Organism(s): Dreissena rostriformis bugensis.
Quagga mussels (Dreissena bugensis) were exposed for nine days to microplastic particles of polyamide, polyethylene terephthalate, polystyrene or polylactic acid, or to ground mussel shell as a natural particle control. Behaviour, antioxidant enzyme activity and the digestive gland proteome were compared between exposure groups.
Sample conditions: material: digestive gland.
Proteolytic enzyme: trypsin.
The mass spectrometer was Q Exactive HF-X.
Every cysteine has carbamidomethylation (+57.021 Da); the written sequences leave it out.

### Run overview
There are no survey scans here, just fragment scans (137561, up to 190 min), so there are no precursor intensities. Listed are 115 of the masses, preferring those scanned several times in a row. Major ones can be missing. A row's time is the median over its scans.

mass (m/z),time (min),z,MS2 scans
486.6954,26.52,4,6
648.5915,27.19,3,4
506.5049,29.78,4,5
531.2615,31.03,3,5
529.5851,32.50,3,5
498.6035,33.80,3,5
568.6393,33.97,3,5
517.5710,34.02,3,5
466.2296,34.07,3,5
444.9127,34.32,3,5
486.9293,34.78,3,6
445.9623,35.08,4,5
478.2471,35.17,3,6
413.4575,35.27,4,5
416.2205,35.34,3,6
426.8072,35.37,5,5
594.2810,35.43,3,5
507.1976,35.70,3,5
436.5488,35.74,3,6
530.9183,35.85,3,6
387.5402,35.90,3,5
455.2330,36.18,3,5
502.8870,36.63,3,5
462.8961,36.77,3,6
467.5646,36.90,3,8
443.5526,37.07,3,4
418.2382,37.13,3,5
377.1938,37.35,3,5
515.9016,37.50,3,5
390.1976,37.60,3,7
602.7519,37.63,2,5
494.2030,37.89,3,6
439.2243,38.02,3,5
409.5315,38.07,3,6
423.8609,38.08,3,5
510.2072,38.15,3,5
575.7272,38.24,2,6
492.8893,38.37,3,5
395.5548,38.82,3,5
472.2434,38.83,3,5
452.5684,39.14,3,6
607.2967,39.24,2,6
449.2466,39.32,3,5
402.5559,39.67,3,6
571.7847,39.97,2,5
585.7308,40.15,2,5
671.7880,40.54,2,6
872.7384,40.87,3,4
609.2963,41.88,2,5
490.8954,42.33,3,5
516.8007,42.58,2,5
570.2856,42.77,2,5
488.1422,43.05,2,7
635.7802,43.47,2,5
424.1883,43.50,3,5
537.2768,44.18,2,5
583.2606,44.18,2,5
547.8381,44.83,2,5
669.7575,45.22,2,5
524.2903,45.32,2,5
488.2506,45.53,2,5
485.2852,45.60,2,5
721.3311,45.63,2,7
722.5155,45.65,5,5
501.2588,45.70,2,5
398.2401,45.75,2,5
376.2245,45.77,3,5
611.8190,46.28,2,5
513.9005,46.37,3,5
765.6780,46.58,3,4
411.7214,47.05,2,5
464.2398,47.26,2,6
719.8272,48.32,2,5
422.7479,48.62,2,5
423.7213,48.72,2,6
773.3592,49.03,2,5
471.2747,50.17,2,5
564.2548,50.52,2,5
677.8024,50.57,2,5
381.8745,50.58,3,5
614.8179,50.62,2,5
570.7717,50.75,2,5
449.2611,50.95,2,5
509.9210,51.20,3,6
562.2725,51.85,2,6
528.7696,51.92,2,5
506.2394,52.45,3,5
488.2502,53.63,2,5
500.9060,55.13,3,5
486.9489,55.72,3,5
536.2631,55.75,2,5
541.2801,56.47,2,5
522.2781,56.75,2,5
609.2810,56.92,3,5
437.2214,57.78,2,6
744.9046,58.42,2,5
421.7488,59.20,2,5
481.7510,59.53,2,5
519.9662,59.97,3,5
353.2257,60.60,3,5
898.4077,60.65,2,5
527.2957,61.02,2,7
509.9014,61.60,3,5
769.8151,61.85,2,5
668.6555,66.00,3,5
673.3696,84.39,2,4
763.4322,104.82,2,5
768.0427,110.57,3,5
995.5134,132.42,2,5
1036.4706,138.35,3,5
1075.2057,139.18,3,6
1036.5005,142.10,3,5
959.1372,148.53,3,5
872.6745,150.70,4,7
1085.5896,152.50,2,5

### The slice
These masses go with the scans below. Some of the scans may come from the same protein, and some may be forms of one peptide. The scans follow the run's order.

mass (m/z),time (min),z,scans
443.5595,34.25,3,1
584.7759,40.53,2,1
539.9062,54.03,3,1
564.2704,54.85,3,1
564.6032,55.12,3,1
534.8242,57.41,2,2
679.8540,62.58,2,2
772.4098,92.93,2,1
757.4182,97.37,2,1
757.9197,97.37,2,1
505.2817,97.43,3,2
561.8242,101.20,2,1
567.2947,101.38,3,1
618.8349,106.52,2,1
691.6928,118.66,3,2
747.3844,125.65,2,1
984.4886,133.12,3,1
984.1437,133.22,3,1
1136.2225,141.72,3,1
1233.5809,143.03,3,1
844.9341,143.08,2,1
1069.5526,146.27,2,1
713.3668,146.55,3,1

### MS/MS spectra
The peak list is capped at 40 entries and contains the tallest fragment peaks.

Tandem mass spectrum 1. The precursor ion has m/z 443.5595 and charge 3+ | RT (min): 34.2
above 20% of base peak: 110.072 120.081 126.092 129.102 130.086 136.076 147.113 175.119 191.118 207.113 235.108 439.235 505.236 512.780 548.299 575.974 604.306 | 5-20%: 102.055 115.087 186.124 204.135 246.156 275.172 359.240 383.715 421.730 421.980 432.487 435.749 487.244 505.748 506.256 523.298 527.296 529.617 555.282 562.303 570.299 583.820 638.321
Annotated peaks: 102.055 imm E, 120.081 imm F, 136.076 imm Y, 175.119 y1, 191.118 a2, 383.715 y6^2+, 439.235 y7-H2O^2+, 505.748 y8^2+, 523.298 y4, 555.282 y9^2+, 638.321 y5
Peptide candidates: {"AFVDEKDGKYR isolated at M+1": "99%"}
Source protein: RING-type E3 ubiquitin transferase (DPMN_004161, A0A9D4MPV5, Dreissena polymorpha)

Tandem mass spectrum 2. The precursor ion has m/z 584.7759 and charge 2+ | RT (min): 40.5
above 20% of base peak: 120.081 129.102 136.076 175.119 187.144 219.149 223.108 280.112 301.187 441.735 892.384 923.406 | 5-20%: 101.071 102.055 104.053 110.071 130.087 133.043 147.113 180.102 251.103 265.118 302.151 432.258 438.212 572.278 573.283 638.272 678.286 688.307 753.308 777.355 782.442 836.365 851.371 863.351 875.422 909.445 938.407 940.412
Annotated peaks: 102.055 imm E, 120.081 imm F, 133.043 imm C(cam), 175.119 y1, 678.286 y5, 777.355 y6, 892.384 y7
Peptide candidates: {"FKDVVECDR isolated at M+1": "99%"}
Source protein: Cilia- and flagella-associated protein 44 (DPMN_077855, A0A9D4BNP2, Dreissena polymorpha)

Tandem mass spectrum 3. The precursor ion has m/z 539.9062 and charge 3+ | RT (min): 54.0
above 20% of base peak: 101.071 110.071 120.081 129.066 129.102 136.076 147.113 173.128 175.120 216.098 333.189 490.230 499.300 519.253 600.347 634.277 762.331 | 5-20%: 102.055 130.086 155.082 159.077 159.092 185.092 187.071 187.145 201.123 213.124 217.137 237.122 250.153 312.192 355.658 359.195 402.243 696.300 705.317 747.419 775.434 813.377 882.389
Annotated peaks: 101.071 int(GA-CO), 102.055 imm E, 110.071 imm H, 129.066 int(GA), 136.076 imm Y, 155.082 b2, 159.077 int(TG), 159.092 imm W, 175.120 y1, 187.071 int(AD), 333.189 y3, 519.253 y5, 634.277 y6, 705.317 y7, 762.331 y8
Peptide candidates: {"GPHWNYTGADGETGR": "99%"}
Source protein: RING-type E3 ubiquitin transferase (DPMN_004161, A0A9D4MPV5, Dreissena polymorpha)
Probably mixed in: NTTAGDKNAFTPGGLR, 3+, precursor 540.61. Ions: 216.098 b2, 402.243 y4, 499.300 y5, 600.347 y6, 747.419 y7

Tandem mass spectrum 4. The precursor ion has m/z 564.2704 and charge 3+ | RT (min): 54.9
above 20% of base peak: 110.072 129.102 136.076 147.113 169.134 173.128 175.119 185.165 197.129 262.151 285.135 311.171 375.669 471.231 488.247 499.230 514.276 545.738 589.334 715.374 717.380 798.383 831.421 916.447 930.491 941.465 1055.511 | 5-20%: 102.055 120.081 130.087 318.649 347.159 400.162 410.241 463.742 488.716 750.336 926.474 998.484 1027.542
Annotated peaks: 102.055 imm E, 110.072 imm H, 120.081 imm F, 175.119 y1, 262.151 y2, 285.135 b2, 318.649 b5^2+, 347.159 b6^2+, 375.669 b7^2+, 400.162 b3, 488.247 y4, 488.716 b9^2+, 499.230 b4, 545.738 b10^2+, 715.374 y6, 750.336 b7, 941.465 y8, 998.484 y9, 1055.511 y10
Peptide candidates: {"HFDVHGGPENIPESR": "99%"}
Source protein: Fibronectin type III-like domain-containing protein (DPMN_050007, A0A9D4HLU8, Dreissena polymorpha)

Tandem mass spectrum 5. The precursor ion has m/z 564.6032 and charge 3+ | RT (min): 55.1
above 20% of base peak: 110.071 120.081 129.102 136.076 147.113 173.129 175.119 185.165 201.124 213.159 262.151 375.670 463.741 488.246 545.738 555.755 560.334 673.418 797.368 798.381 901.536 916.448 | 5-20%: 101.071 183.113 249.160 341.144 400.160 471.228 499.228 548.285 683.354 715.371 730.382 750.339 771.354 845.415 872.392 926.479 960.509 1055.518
Annotated peaks: 110.071 imm H, 120.081 imm F, 175.119 y1, 262.151 y2, 341.144 int(PEN), 375.670 b7^2+, 400.160 b3, 488.246 y4, 499.228 b4, 545.738 b10^2+, 715.371 y6, 750.339 b7, 1055.518 y10
Peptide candidates: {"HFDVHGGPENIPESR isolated at M+1": "99%"}
Source protein: Fibronectin type III-like domain-containing protein (DPMN_050007, A0A9D4HLU8, Dreissena polymorpha)

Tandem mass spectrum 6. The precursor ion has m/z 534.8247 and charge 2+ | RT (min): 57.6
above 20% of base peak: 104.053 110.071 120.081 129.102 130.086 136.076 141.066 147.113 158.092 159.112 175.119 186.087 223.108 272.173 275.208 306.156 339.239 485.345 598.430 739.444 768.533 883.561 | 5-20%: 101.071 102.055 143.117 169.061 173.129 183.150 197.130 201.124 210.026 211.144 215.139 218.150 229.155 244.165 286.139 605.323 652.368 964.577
Annotated peaks: 129.102 y1-H2O, 130.086 y1-NH3, 147.113 y1, 158.092 a2, 169.061 b2-NH3, 186.087 b2, 275.208 y2, 286.139 int(DGL), 339.239 int(PIK), 485.345 y4, 598.430 y5, 768.533 y7, 883.561 y8
Peptide candidates: {"NADGLLPIKK": "99%"}
Source protein: Fibronectin type III-like domain-containing protein (DPMN_050007, A0A9D4HLU8, Dreissena polymorpha)

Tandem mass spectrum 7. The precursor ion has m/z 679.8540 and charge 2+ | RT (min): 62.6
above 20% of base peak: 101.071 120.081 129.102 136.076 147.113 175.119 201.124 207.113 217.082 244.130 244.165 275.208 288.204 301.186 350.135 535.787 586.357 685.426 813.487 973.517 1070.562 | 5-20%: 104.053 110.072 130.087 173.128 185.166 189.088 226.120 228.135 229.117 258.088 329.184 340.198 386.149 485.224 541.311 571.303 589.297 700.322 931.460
Annotated peaks: 101.071 imm Q, 110.072 imm H, 129.102 y1-H2O, 130.087 y1-NH3, 136.076 imm Y, 147.113 y1, 207.113 a2, 350.135 b3, 541.311 y5
Peptide candidates: {"AYDLQQVGISHK": "90%"}
Source protein: RING-type E3 ubiquitin transferase (DPMN_004161, A0A9D4MPV5, Dreissena polymorpha)
Probably mixed in: TDAPCQVTAIGPK, 2+, precursor 679.34. Ions: 217.082 b2, 244.165 y2, 301.186 y3, 586.357 y6, 685.426 y7, 813.487 y8, 973.517 y9, 1070.562 y10

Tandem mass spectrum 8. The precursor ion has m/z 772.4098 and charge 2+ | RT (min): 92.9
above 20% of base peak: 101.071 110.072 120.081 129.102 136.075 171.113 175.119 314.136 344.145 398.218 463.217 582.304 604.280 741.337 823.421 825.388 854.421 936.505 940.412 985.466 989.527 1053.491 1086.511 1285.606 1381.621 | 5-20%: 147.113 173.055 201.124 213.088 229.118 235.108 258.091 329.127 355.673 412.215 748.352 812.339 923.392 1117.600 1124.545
Annotated peaks: 101.071 imm Q, 129.102 y1-H2O, 147.113 y1, 171.113 a2, 314.136 b3, 989.527 y9, 1117.600 y10
Peptide candidates: {"TPDIQCVQIASAIK": "90%"}
Source protein: Endonuclease/exonuclease/phosphatase domain-containing protein (DPMN_046475, A0A9D4D6V4, Dreissena polymorpha)

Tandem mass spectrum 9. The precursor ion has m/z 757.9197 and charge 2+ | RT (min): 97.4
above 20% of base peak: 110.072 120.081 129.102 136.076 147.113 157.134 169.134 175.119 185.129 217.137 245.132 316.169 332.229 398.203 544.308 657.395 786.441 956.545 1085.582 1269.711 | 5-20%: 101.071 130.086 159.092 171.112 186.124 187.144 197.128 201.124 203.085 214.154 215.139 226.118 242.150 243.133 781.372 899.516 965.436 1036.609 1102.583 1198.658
Annotated peaks: 129.102 y1-H2O, 130.086 y1-NH3, 147.113 y1, 157.134 int(AI-CO), 171.112 int(GL), 185.129 int(AI), 186.124 int(GK), 203.085 int(MA), 215.139 int(IE-CO), 217.137 a2, 243.133 int(IE), 245.132 b2, 316.169 b3, 332.229 y3, 398.203 int(PDGK), 544.308 y5, 657.395 y6, 786.441 y7, 899.516 y8, 956.545 y9, 1085.582 y10, 1198.658 y11, 1269.711 y12
Peptide candidates: {"LMAIEGLELPDGKK isolated at M+1": "99%"}
Source protein: Endonuclease/exonuclease/phosphatase domain-containing protein (DPMN_046475, A0A9D4D6V4, Dreissena polymorpha)

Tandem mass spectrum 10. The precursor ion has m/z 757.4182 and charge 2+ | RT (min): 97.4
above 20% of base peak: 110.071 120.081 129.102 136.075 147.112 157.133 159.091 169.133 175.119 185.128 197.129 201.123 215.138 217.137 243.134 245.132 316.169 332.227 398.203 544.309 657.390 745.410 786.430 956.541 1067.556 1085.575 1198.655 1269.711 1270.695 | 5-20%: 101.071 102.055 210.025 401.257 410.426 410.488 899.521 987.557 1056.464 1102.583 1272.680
Annotated peaks: 102.055 imm E, 129.102 y1-H2O, 147.112 y1, 157.133 int(AI-CO), 185.128 int(AI), 215.138 int(IE-CO), 217.137 a2, 243.134 int(IE), 245.132 b2, 316.169 b3, 332.227 y3, 398.203 int(PDGK), 544.309 y5, 657.390 y6, 786.430 y7, 899.521 y8, 956.541 y9, 1067.556 y10-H2O, 1085.575 y10, 1198.655 y11, 1269.711 y12
Peptide candidates: {"LMAIEGLELPDGKK": "99%"}
Source protein: Endonuclease/exonuclease/phosphatase domain-containing protein (DPMN_046475, A0A9D4D6V4, Dreissena polymorpha)

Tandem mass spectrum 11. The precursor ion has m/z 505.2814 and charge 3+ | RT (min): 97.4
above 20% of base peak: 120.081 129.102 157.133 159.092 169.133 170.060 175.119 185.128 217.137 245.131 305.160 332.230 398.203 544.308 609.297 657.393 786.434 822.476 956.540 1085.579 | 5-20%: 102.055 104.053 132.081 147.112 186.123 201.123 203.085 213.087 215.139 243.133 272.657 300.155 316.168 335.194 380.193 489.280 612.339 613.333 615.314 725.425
The same neutral mass as scan 10, in a different charge state and at about the same time. Shared peaks include scan 10's b3, y1, y3, y5, y6, y7, y9 and y10.
Annotated peaks: 102.055 imm E, 104.053 imm M, 129.102 y1-H2O, 147.112 y1, 217.137 a2, 245.131 b2, 272.657 y5^2+, 300.155 int(IEG), 316.168 b3, 332.230 y3, 398.203 int(PDGK), 544.308 y5, 615.314 b6, 657.393 y6, 786.434 y7, 956.540 y9, 1085.579 y10
Peptide candidates: {"LMAIEGLELPDGKK": "99%"}
Source protein: Endonuclease/exonuclease/phosphatase domain-containing protein (DPMN_046475, A0A9D4D6V4, Dreissena polymorpha)

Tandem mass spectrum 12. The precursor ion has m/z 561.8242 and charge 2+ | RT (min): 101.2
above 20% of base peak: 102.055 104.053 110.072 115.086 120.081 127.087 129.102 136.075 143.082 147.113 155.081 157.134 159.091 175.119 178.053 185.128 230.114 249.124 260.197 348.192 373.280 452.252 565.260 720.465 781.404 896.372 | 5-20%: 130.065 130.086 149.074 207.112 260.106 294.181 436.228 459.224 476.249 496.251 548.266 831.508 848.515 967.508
Annotated peaks: 104.053 imm M, 115.086 a2, 120.081 imm F, 129.102 y1-H2O, 130.086 y1-NH3, 143.082 b2, 147.113 y1, 260.197 y2, 348.192 int(TFV), 373.280 y3, 476.249 int(QTFV), 720.465 y6, 848.515 y7
Peptide candidates: {"AAMQTFVLLK isolated at M+1": "99%"}
Source protein: Fibronectin type III-like domain-containing protein (DPMN_050007, A0A9D4HLU8, Dreissena polymorpha)

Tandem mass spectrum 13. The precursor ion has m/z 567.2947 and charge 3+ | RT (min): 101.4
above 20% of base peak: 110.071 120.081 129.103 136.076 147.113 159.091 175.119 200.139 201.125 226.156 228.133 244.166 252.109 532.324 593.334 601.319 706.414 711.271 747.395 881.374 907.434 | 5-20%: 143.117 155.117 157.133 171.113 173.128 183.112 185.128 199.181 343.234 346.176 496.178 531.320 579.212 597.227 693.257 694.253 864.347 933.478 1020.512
Annotated peaks: 110.071 imm H, 129.103 y1-H2O, 136.076 imm Y, 143.117 int(LG-CO), 147.113 y1, 171.113 int(LG), 173.128 int(LS-CO), 183.112 int(LS-H2O), 200.139 int(NL-CO), 201.125 int(LS), 226.156 y2-H2O, 228.133 int(NL), 244.166 y2, 252.109 b2, 343.234 y3, 496.178 b4, 579.212 b5-H2O, 593.334 y5, 597.227 b5, 693.257 b6-H2O, 706.414 y6, 711.271 b6, 864.347 b8-NH3, 881.374 b8
Peptide candidates: {"NHDETNLGILSYVPK": "99%"}
Source protein: RING-type E3 ubiquitin transferase (DPMN_004161, A0A9D4MPV5, Dreissena polymorpha)

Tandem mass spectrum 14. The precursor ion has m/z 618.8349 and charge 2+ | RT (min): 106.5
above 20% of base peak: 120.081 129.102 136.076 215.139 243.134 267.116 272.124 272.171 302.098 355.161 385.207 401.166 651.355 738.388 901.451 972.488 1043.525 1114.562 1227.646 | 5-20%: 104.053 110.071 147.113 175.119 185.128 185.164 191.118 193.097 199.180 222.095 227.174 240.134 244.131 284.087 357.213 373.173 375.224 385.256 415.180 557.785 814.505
Annotated peaks: no ion series assigned
Peptide candidates: unassigned

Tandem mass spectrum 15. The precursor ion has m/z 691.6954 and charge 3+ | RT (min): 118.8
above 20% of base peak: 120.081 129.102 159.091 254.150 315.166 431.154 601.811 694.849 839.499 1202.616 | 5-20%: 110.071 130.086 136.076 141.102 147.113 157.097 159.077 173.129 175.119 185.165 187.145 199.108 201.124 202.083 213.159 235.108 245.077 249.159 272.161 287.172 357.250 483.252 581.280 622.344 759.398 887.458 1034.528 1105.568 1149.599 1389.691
Annotated peaks: 110.071 imm H, 120.081 imm F, 129.102 y1-H2O, 130.086 y1-NH3, 147.113 y1, 159.077 b2, 159.091 imm W, 173.129 int(SL-CO), 185.165 int(LV-CO), 201.124 int(SL), 202.083 int(NS), 213.159 int(LV), 254.150 b3-H2O, 272.161 b3, 315.166 int(NSL), 581.280 int(PAFQH), 601.811 y11^2+, 622.344 y6, 694.849 y12^2+, 759.398 y7, 887.458 y8, 1034.528 y9, 1105.568 y10, 1202.616 y11
Peptide candidates: {"ASLVNSLWPAFQHTSSSLK": "99%"}
Source protein: Endonuclease/exonuclease/phosphatase domain-containing protein (DPMN_046475, A0A9D4D6V4, Dreissena polymorpha)

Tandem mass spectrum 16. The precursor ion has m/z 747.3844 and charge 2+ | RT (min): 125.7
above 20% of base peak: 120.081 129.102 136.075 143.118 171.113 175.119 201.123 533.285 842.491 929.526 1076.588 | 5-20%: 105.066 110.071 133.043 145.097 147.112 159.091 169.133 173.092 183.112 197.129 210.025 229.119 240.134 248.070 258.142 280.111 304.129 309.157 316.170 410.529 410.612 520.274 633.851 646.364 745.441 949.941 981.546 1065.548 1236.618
Annotated peaks: 120.081 imm F, 133.043 imm C(cam), 143.118 a2, 169.133 int(PV-CO), 171.113 b2, 175.119 y1, 183.112 int(LS-H2O), 197.129 int(PV), 201.123 int(LS), 240.134 b3-H2O, 248.070 int(SC), 258.142 b3, 533.285 y4, 646.364 y5, 745.441 y6, 842.491 y7, 929.526 y8, 1076.588 y9, 1236.618 y10
Peptide candidates: {"GLSCFSPVINIMR": "99%"}
Source protein: Fibronectin type III-like domain-containing protein (DPMN_050007, A0A9D4HLU8, Dreissena polymorpha)

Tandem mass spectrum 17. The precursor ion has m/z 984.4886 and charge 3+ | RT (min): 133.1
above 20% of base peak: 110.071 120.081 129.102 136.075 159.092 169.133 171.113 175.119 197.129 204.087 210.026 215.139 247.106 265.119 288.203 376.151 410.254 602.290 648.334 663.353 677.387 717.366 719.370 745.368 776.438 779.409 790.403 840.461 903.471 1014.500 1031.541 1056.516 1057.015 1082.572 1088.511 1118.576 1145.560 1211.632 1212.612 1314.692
Annotated peaks: 110.071 imm H, 120.081 imm F, 175.119 y1, 648.334 y6, 717.366 b6, 719.370 y7, 790.403 y8, 1031.541 y10, 1088.511 y21^2+, 1118.576 y11, 1314.692 y13
Peptide candidates: {"LFTFHAGPITGCDMSPVSQLAATTGVDR isolated at M+2": "90%"}
Source protein: Cilia- and flagella-associated protein 44 (DPMN_077855, A0A9D4BNP2, Dreissena polymorpha)

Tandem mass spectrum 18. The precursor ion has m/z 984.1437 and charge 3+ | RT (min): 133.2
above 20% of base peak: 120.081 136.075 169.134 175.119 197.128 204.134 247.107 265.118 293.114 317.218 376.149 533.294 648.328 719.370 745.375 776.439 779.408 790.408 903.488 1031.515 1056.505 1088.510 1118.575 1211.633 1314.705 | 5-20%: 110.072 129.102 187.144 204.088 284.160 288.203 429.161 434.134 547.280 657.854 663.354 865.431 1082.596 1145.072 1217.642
Annotated peaks: 110.072 imm H, 120.081 imm F, 169.134 int(PV-CO), 175.119 y1, 197.128 int(PV), 284.160 int(SPV), 434.134 int(TGCD), 547.280 y5, 648.328 y6, 657.854 y13^2+, 719.370 y7, 790.408 y8, 903.488 y9, 1088.510 y21^2+, 1118.575 y11, 1217.642 y12, 1314.705 y13
Peptide candidates: {"LFTFHAGPITGCDMSPVSQLAATTGVDR isolated at M+1": "90%"}
Source protein: Cilia- and flagella-associated protein 44 (DPMN_077855, A0A9D4BNP2, Dreissena polymorpha)

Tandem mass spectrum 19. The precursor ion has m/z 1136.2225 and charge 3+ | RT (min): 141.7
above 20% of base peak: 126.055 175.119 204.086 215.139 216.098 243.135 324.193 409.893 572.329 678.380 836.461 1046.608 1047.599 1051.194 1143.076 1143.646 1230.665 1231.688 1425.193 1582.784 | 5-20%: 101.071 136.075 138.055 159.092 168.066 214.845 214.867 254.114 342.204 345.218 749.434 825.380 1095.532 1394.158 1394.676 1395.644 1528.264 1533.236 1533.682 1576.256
Annotated peaks: 101.071 imm Q, 136.075 imm Y, 175.119 y1, 215.139 a2, 216.098 int(SQ), 243.135 b2, 324.193 b3-H2O, 342.204 b3, 572.329 y11^2+, 749.434 y7, 836.461 y8, 1046.608 y10, 1143.076 y21^2+, 1143.646 y11, 1230.665 y12, 1425.193 y27^2+
Peptide candidates: {"EIVSQSSGDAFPHIICGDFN(+0.98)SPPLSAGYLVAR isolated at M+1": "85%"}
Source protein: Endonuclease/exonuclease/phosphatase domain-containing protein (DPMN_046475, A0A9D4D6V4, Dreissena polymorpha)

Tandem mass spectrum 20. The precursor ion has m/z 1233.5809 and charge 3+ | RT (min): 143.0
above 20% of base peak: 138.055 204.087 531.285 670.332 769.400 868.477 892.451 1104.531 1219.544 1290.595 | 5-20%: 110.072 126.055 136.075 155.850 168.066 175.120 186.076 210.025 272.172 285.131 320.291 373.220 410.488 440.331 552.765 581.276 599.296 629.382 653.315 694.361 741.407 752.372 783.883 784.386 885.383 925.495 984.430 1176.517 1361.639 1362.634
Annotated peaks: 110.072 imm H, 136.075 imm Y, 175.120 y1, 272.172 y2, 285.131 b2, 373.220 y3, 531.285 y5, 552.765 y10^2+, 581.276 b5-H2O, 599.296 b5, 653.315 b6-NH3, 670.332 b6, 694.361 y6, 741.407 a7, 752.372 b7-NH3, 769.400 b7, 783.883 b15^2+, 784.386 b15^2+ M+1, 868.477 b8, 892.451 y8, 925.495 b9, 1104.531 y10, 1219.544 y11, 1290.595 y12, 1361.639 y13, 1362.634 y13 M+1
Peptide candidates: {"HFNSIAVVGPMADNLGELYGSYAADPDPTYGTTPR isolated at M+2": "85%", "HFNSIAVVGPMADN(+0.98)LGELYGSYAADPDPTYGTTPR isolated at M+1": "15%"}
Source protein: Fibronectin type III-like domain-containing protein (DPMN_050007, A0A9D4HLU8, Dreissena polymorpha)

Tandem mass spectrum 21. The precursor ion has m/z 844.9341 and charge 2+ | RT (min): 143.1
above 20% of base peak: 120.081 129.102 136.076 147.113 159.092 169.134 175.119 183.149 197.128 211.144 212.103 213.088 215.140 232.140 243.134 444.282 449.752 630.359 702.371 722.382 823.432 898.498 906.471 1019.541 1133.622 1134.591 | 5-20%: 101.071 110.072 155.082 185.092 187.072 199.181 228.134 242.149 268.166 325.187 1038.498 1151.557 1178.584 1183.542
Annotated peaks: 120.081 imm F, 129.102 y1-H2O, 147.113 y1, 159.092 imm W, 325.187 int(PNI), 444.282 y4, 630.359 y5, 906.471 y7
Peptide candidates: {"GSSPNINIFEWPSLK": "90%"}
Source protein: Cilia- and flagella-associated protein 44 (DPMN_077855, A0A9D4BNP2, Dreissena polymorpha)

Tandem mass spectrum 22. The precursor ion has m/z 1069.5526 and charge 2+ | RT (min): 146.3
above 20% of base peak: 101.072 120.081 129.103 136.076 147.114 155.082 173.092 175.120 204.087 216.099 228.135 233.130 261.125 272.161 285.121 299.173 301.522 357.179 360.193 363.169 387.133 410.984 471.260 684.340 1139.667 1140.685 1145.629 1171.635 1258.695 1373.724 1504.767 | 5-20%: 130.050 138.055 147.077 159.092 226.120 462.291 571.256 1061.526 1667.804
Annotated peaks: 101.072 imm Q, 129.103 y1-H2O, 136.076 imm Y, 147.114 y1, 155.082 b2-H2O, 173.092 b2, 272.161 b3, 299.173 int(AVQ), 363.169 int(QAY), 462.291 y4, 471.260 b5, 571.256 int(PDVCV), 684.340 int(PDVCVI), 1145.629 y10, 1258.695 y11, 1373.724 y12, 1504.767 y13
Peptide candidates: {"TAVQAYMDLPDVCVITTLK": "99%"}
Source protein: Endonuclease/exonuclease/phosphatase domain-containing protein (DPMN_046475, A0A9D4D6V4, Dreissena polymorpha)

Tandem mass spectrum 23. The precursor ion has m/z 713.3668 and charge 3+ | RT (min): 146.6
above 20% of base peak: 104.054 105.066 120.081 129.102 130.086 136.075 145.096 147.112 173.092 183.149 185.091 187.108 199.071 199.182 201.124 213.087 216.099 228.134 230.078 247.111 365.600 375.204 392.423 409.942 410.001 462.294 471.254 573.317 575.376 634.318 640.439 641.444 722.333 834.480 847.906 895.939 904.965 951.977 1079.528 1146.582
The same neutral mass as scan 22, in a different charge state and at about the same time. Shared peaks include that scan's b2, b5, y1 and y4.
Annotated peaks: 104.054 imm M, 129.102 y1-H2O, 130.086 y1-NH3, 136.075 imm Y, 145.096 a2, 147.112 y1, 173.092 b2, 462.294 y4, 471.254 b5, 573.317 y10^2+, 575.376 y5, 634.318 b6, 834.480 y7
Peptide candidates: {"TAVQAYMDLPDVCVITTLK": "90%"}
Source protein: Endonuclease/exonuclease/phosphatase domain-containing protein (DPMN_046475, A0A9D4D6V4, Dreissena polymorpha)

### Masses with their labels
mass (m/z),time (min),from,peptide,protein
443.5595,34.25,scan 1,AFVDEKDGKYR isolated at M+1,RING-type E3 ubiquitin transferase (A0A9D4MPV5)
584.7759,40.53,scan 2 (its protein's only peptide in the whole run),FKDVVECDR isolated at M+1,Cilia- and flagella-associated protein 44 (A0A9D4BNP2) (rests on one peptide)
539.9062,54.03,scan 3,GPHWNYTGADGETGR,RING-type E3 ubiquitin transferase (A0A9D4MPV5)
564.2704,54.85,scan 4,HFDVHGGPENIPESR,Fibronectin type III-like domain-containing protein (A0A9D4HLU8)
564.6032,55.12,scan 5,HFDVHGGPENIPESR isolated at M+1,Fibronectin type III-like domain-containing protein (A0A9D4HLU8)
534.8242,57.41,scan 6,NADGLLPIKK,Fibronectin type III-like domain-containing protein (A0A9D4HLU8)
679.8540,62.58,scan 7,AYDLQQVGISHK,RING-type E3 ubiquitin transferase (A0A9D4MPV5)
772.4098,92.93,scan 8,TPDIQCVQIASAIK,Endonuclease/exonuclease/phosphatase domain-containing protein (A0A9D4D6V4)
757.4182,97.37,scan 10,LMAIEGLELPDGKK,Endonuclease/exonuclease/phosphatase domain-containing protein (A0A9D4D6V4)
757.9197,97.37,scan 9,LMAIEGLELPDGKK isolated at M+1,Endonuclease/exonuclease/phosphatase domain-containing protein (A0A9D4D6V4)
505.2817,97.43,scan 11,LMAIEGLELPDGKK,Endonuclease/exonuclease/phosphatase domain-containing protein (A0A9D4D6V4)
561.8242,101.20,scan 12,AAMQTFVLLK isolated at M+1,Fibronectin type III-like domain-containing protein (A0A9D4HLU8)
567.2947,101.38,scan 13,NHDETNLGILSYVPK,RING-type E3 ubiquitin transferase (A0A9D4MPV5)
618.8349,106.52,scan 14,not assigned,-
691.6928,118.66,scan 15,ASLVNSLWPAFQHTSSSLK,Endonuclease/exonuclease/phosphatase domain-containing protein (A0A9D4D6V4)
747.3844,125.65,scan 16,GLSCFSPVINIMR,Fibronectin type III-like domain-containing protein (A0A9D4HLU8)
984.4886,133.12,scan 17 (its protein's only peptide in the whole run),LFTFHAGPITGCDMSPVSQLAATTGVDR isolated at M+2,Cilia- and flagella-associated protein 44 (A0A9D4BNP2) (rests on one peptide)
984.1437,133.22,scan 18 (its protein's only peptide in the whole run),LFTFHAGPITGCDMSPVSQLAATTGVDR isolated at M+1,Cilia- and flagella-associated protein 44 (A0A9D4BNP2) (rests on one peptide)
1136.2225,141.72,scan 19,EIVSQSSGDAFPHIICGDFN(+0.98)SPPLSAGYLVAR isolated at M+1,Endonuclease/exonuclease/phosphatase domain-containing protein (A0A9D4D6V4)
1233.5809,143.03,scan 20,HFNSIAVVGPMADNLGELYGSYAADPDPTYGTTPR isolated at M+2,Fibronectin type III-like domain-containing protein (A0A9D4HLU8)
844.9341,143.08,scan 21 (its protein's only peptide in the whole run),GSSPNINIFEWPSLK,Cilia- and flagella-associated protein 44 (A0A9D4BNP2) (rests on one peptide)
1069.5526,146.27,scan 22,TAVQAYMDLPDVCVITTLK,Endonuclease/exonuclease/phosphatase domain-containing protein (A0A9D4D6V4)
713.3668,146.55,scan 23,TAVQAYMDLPDVCVITTLK,Endonuclease/exonuclease/phosphatase domain-containing protein (A0A9D4D6V4)

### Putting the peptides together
- Scans 1, 3, 7 and 13: 4 peptides of RING-type E3 ubiquitin transferase (DPMN_004161, A0A9D4MPV5, Dreissena polymorpha). These scans cover residues 75-89, 120-131, 208-222 and 227-237 of its 498 residues.
- Scans 2, 17, 18 and 21: 3 peptides of Cilia- and flagella-associated protein 44 (DPMN_077855, A0A9D4BNP2, Dreissena polymorpha). These scans cover residues 254-268, 517-544 and 1068-1076 of its 1862 residues.
- Scans 4, 5, 6, 12, 16 and 20: 5 peptides of Fibronectin type III-like domain-containing protein (DPMN_050007, A0A9D4HLU8, Dreissena polymorpha). These scans cover residues 134-146, 191-205 and 375-429 of its 738 residues.
- Scans 8, 9, 10, 11, 15, 19, 22 and 23: 5 peptides of Endonuclease/exonuclease/phosphatase domain-containing protein (DPMN_046475, A0A9D4D6V4, Dreissena polymorpha). These scans cover residues 835-853, 875-920 and 933-965 of its 1039 residues.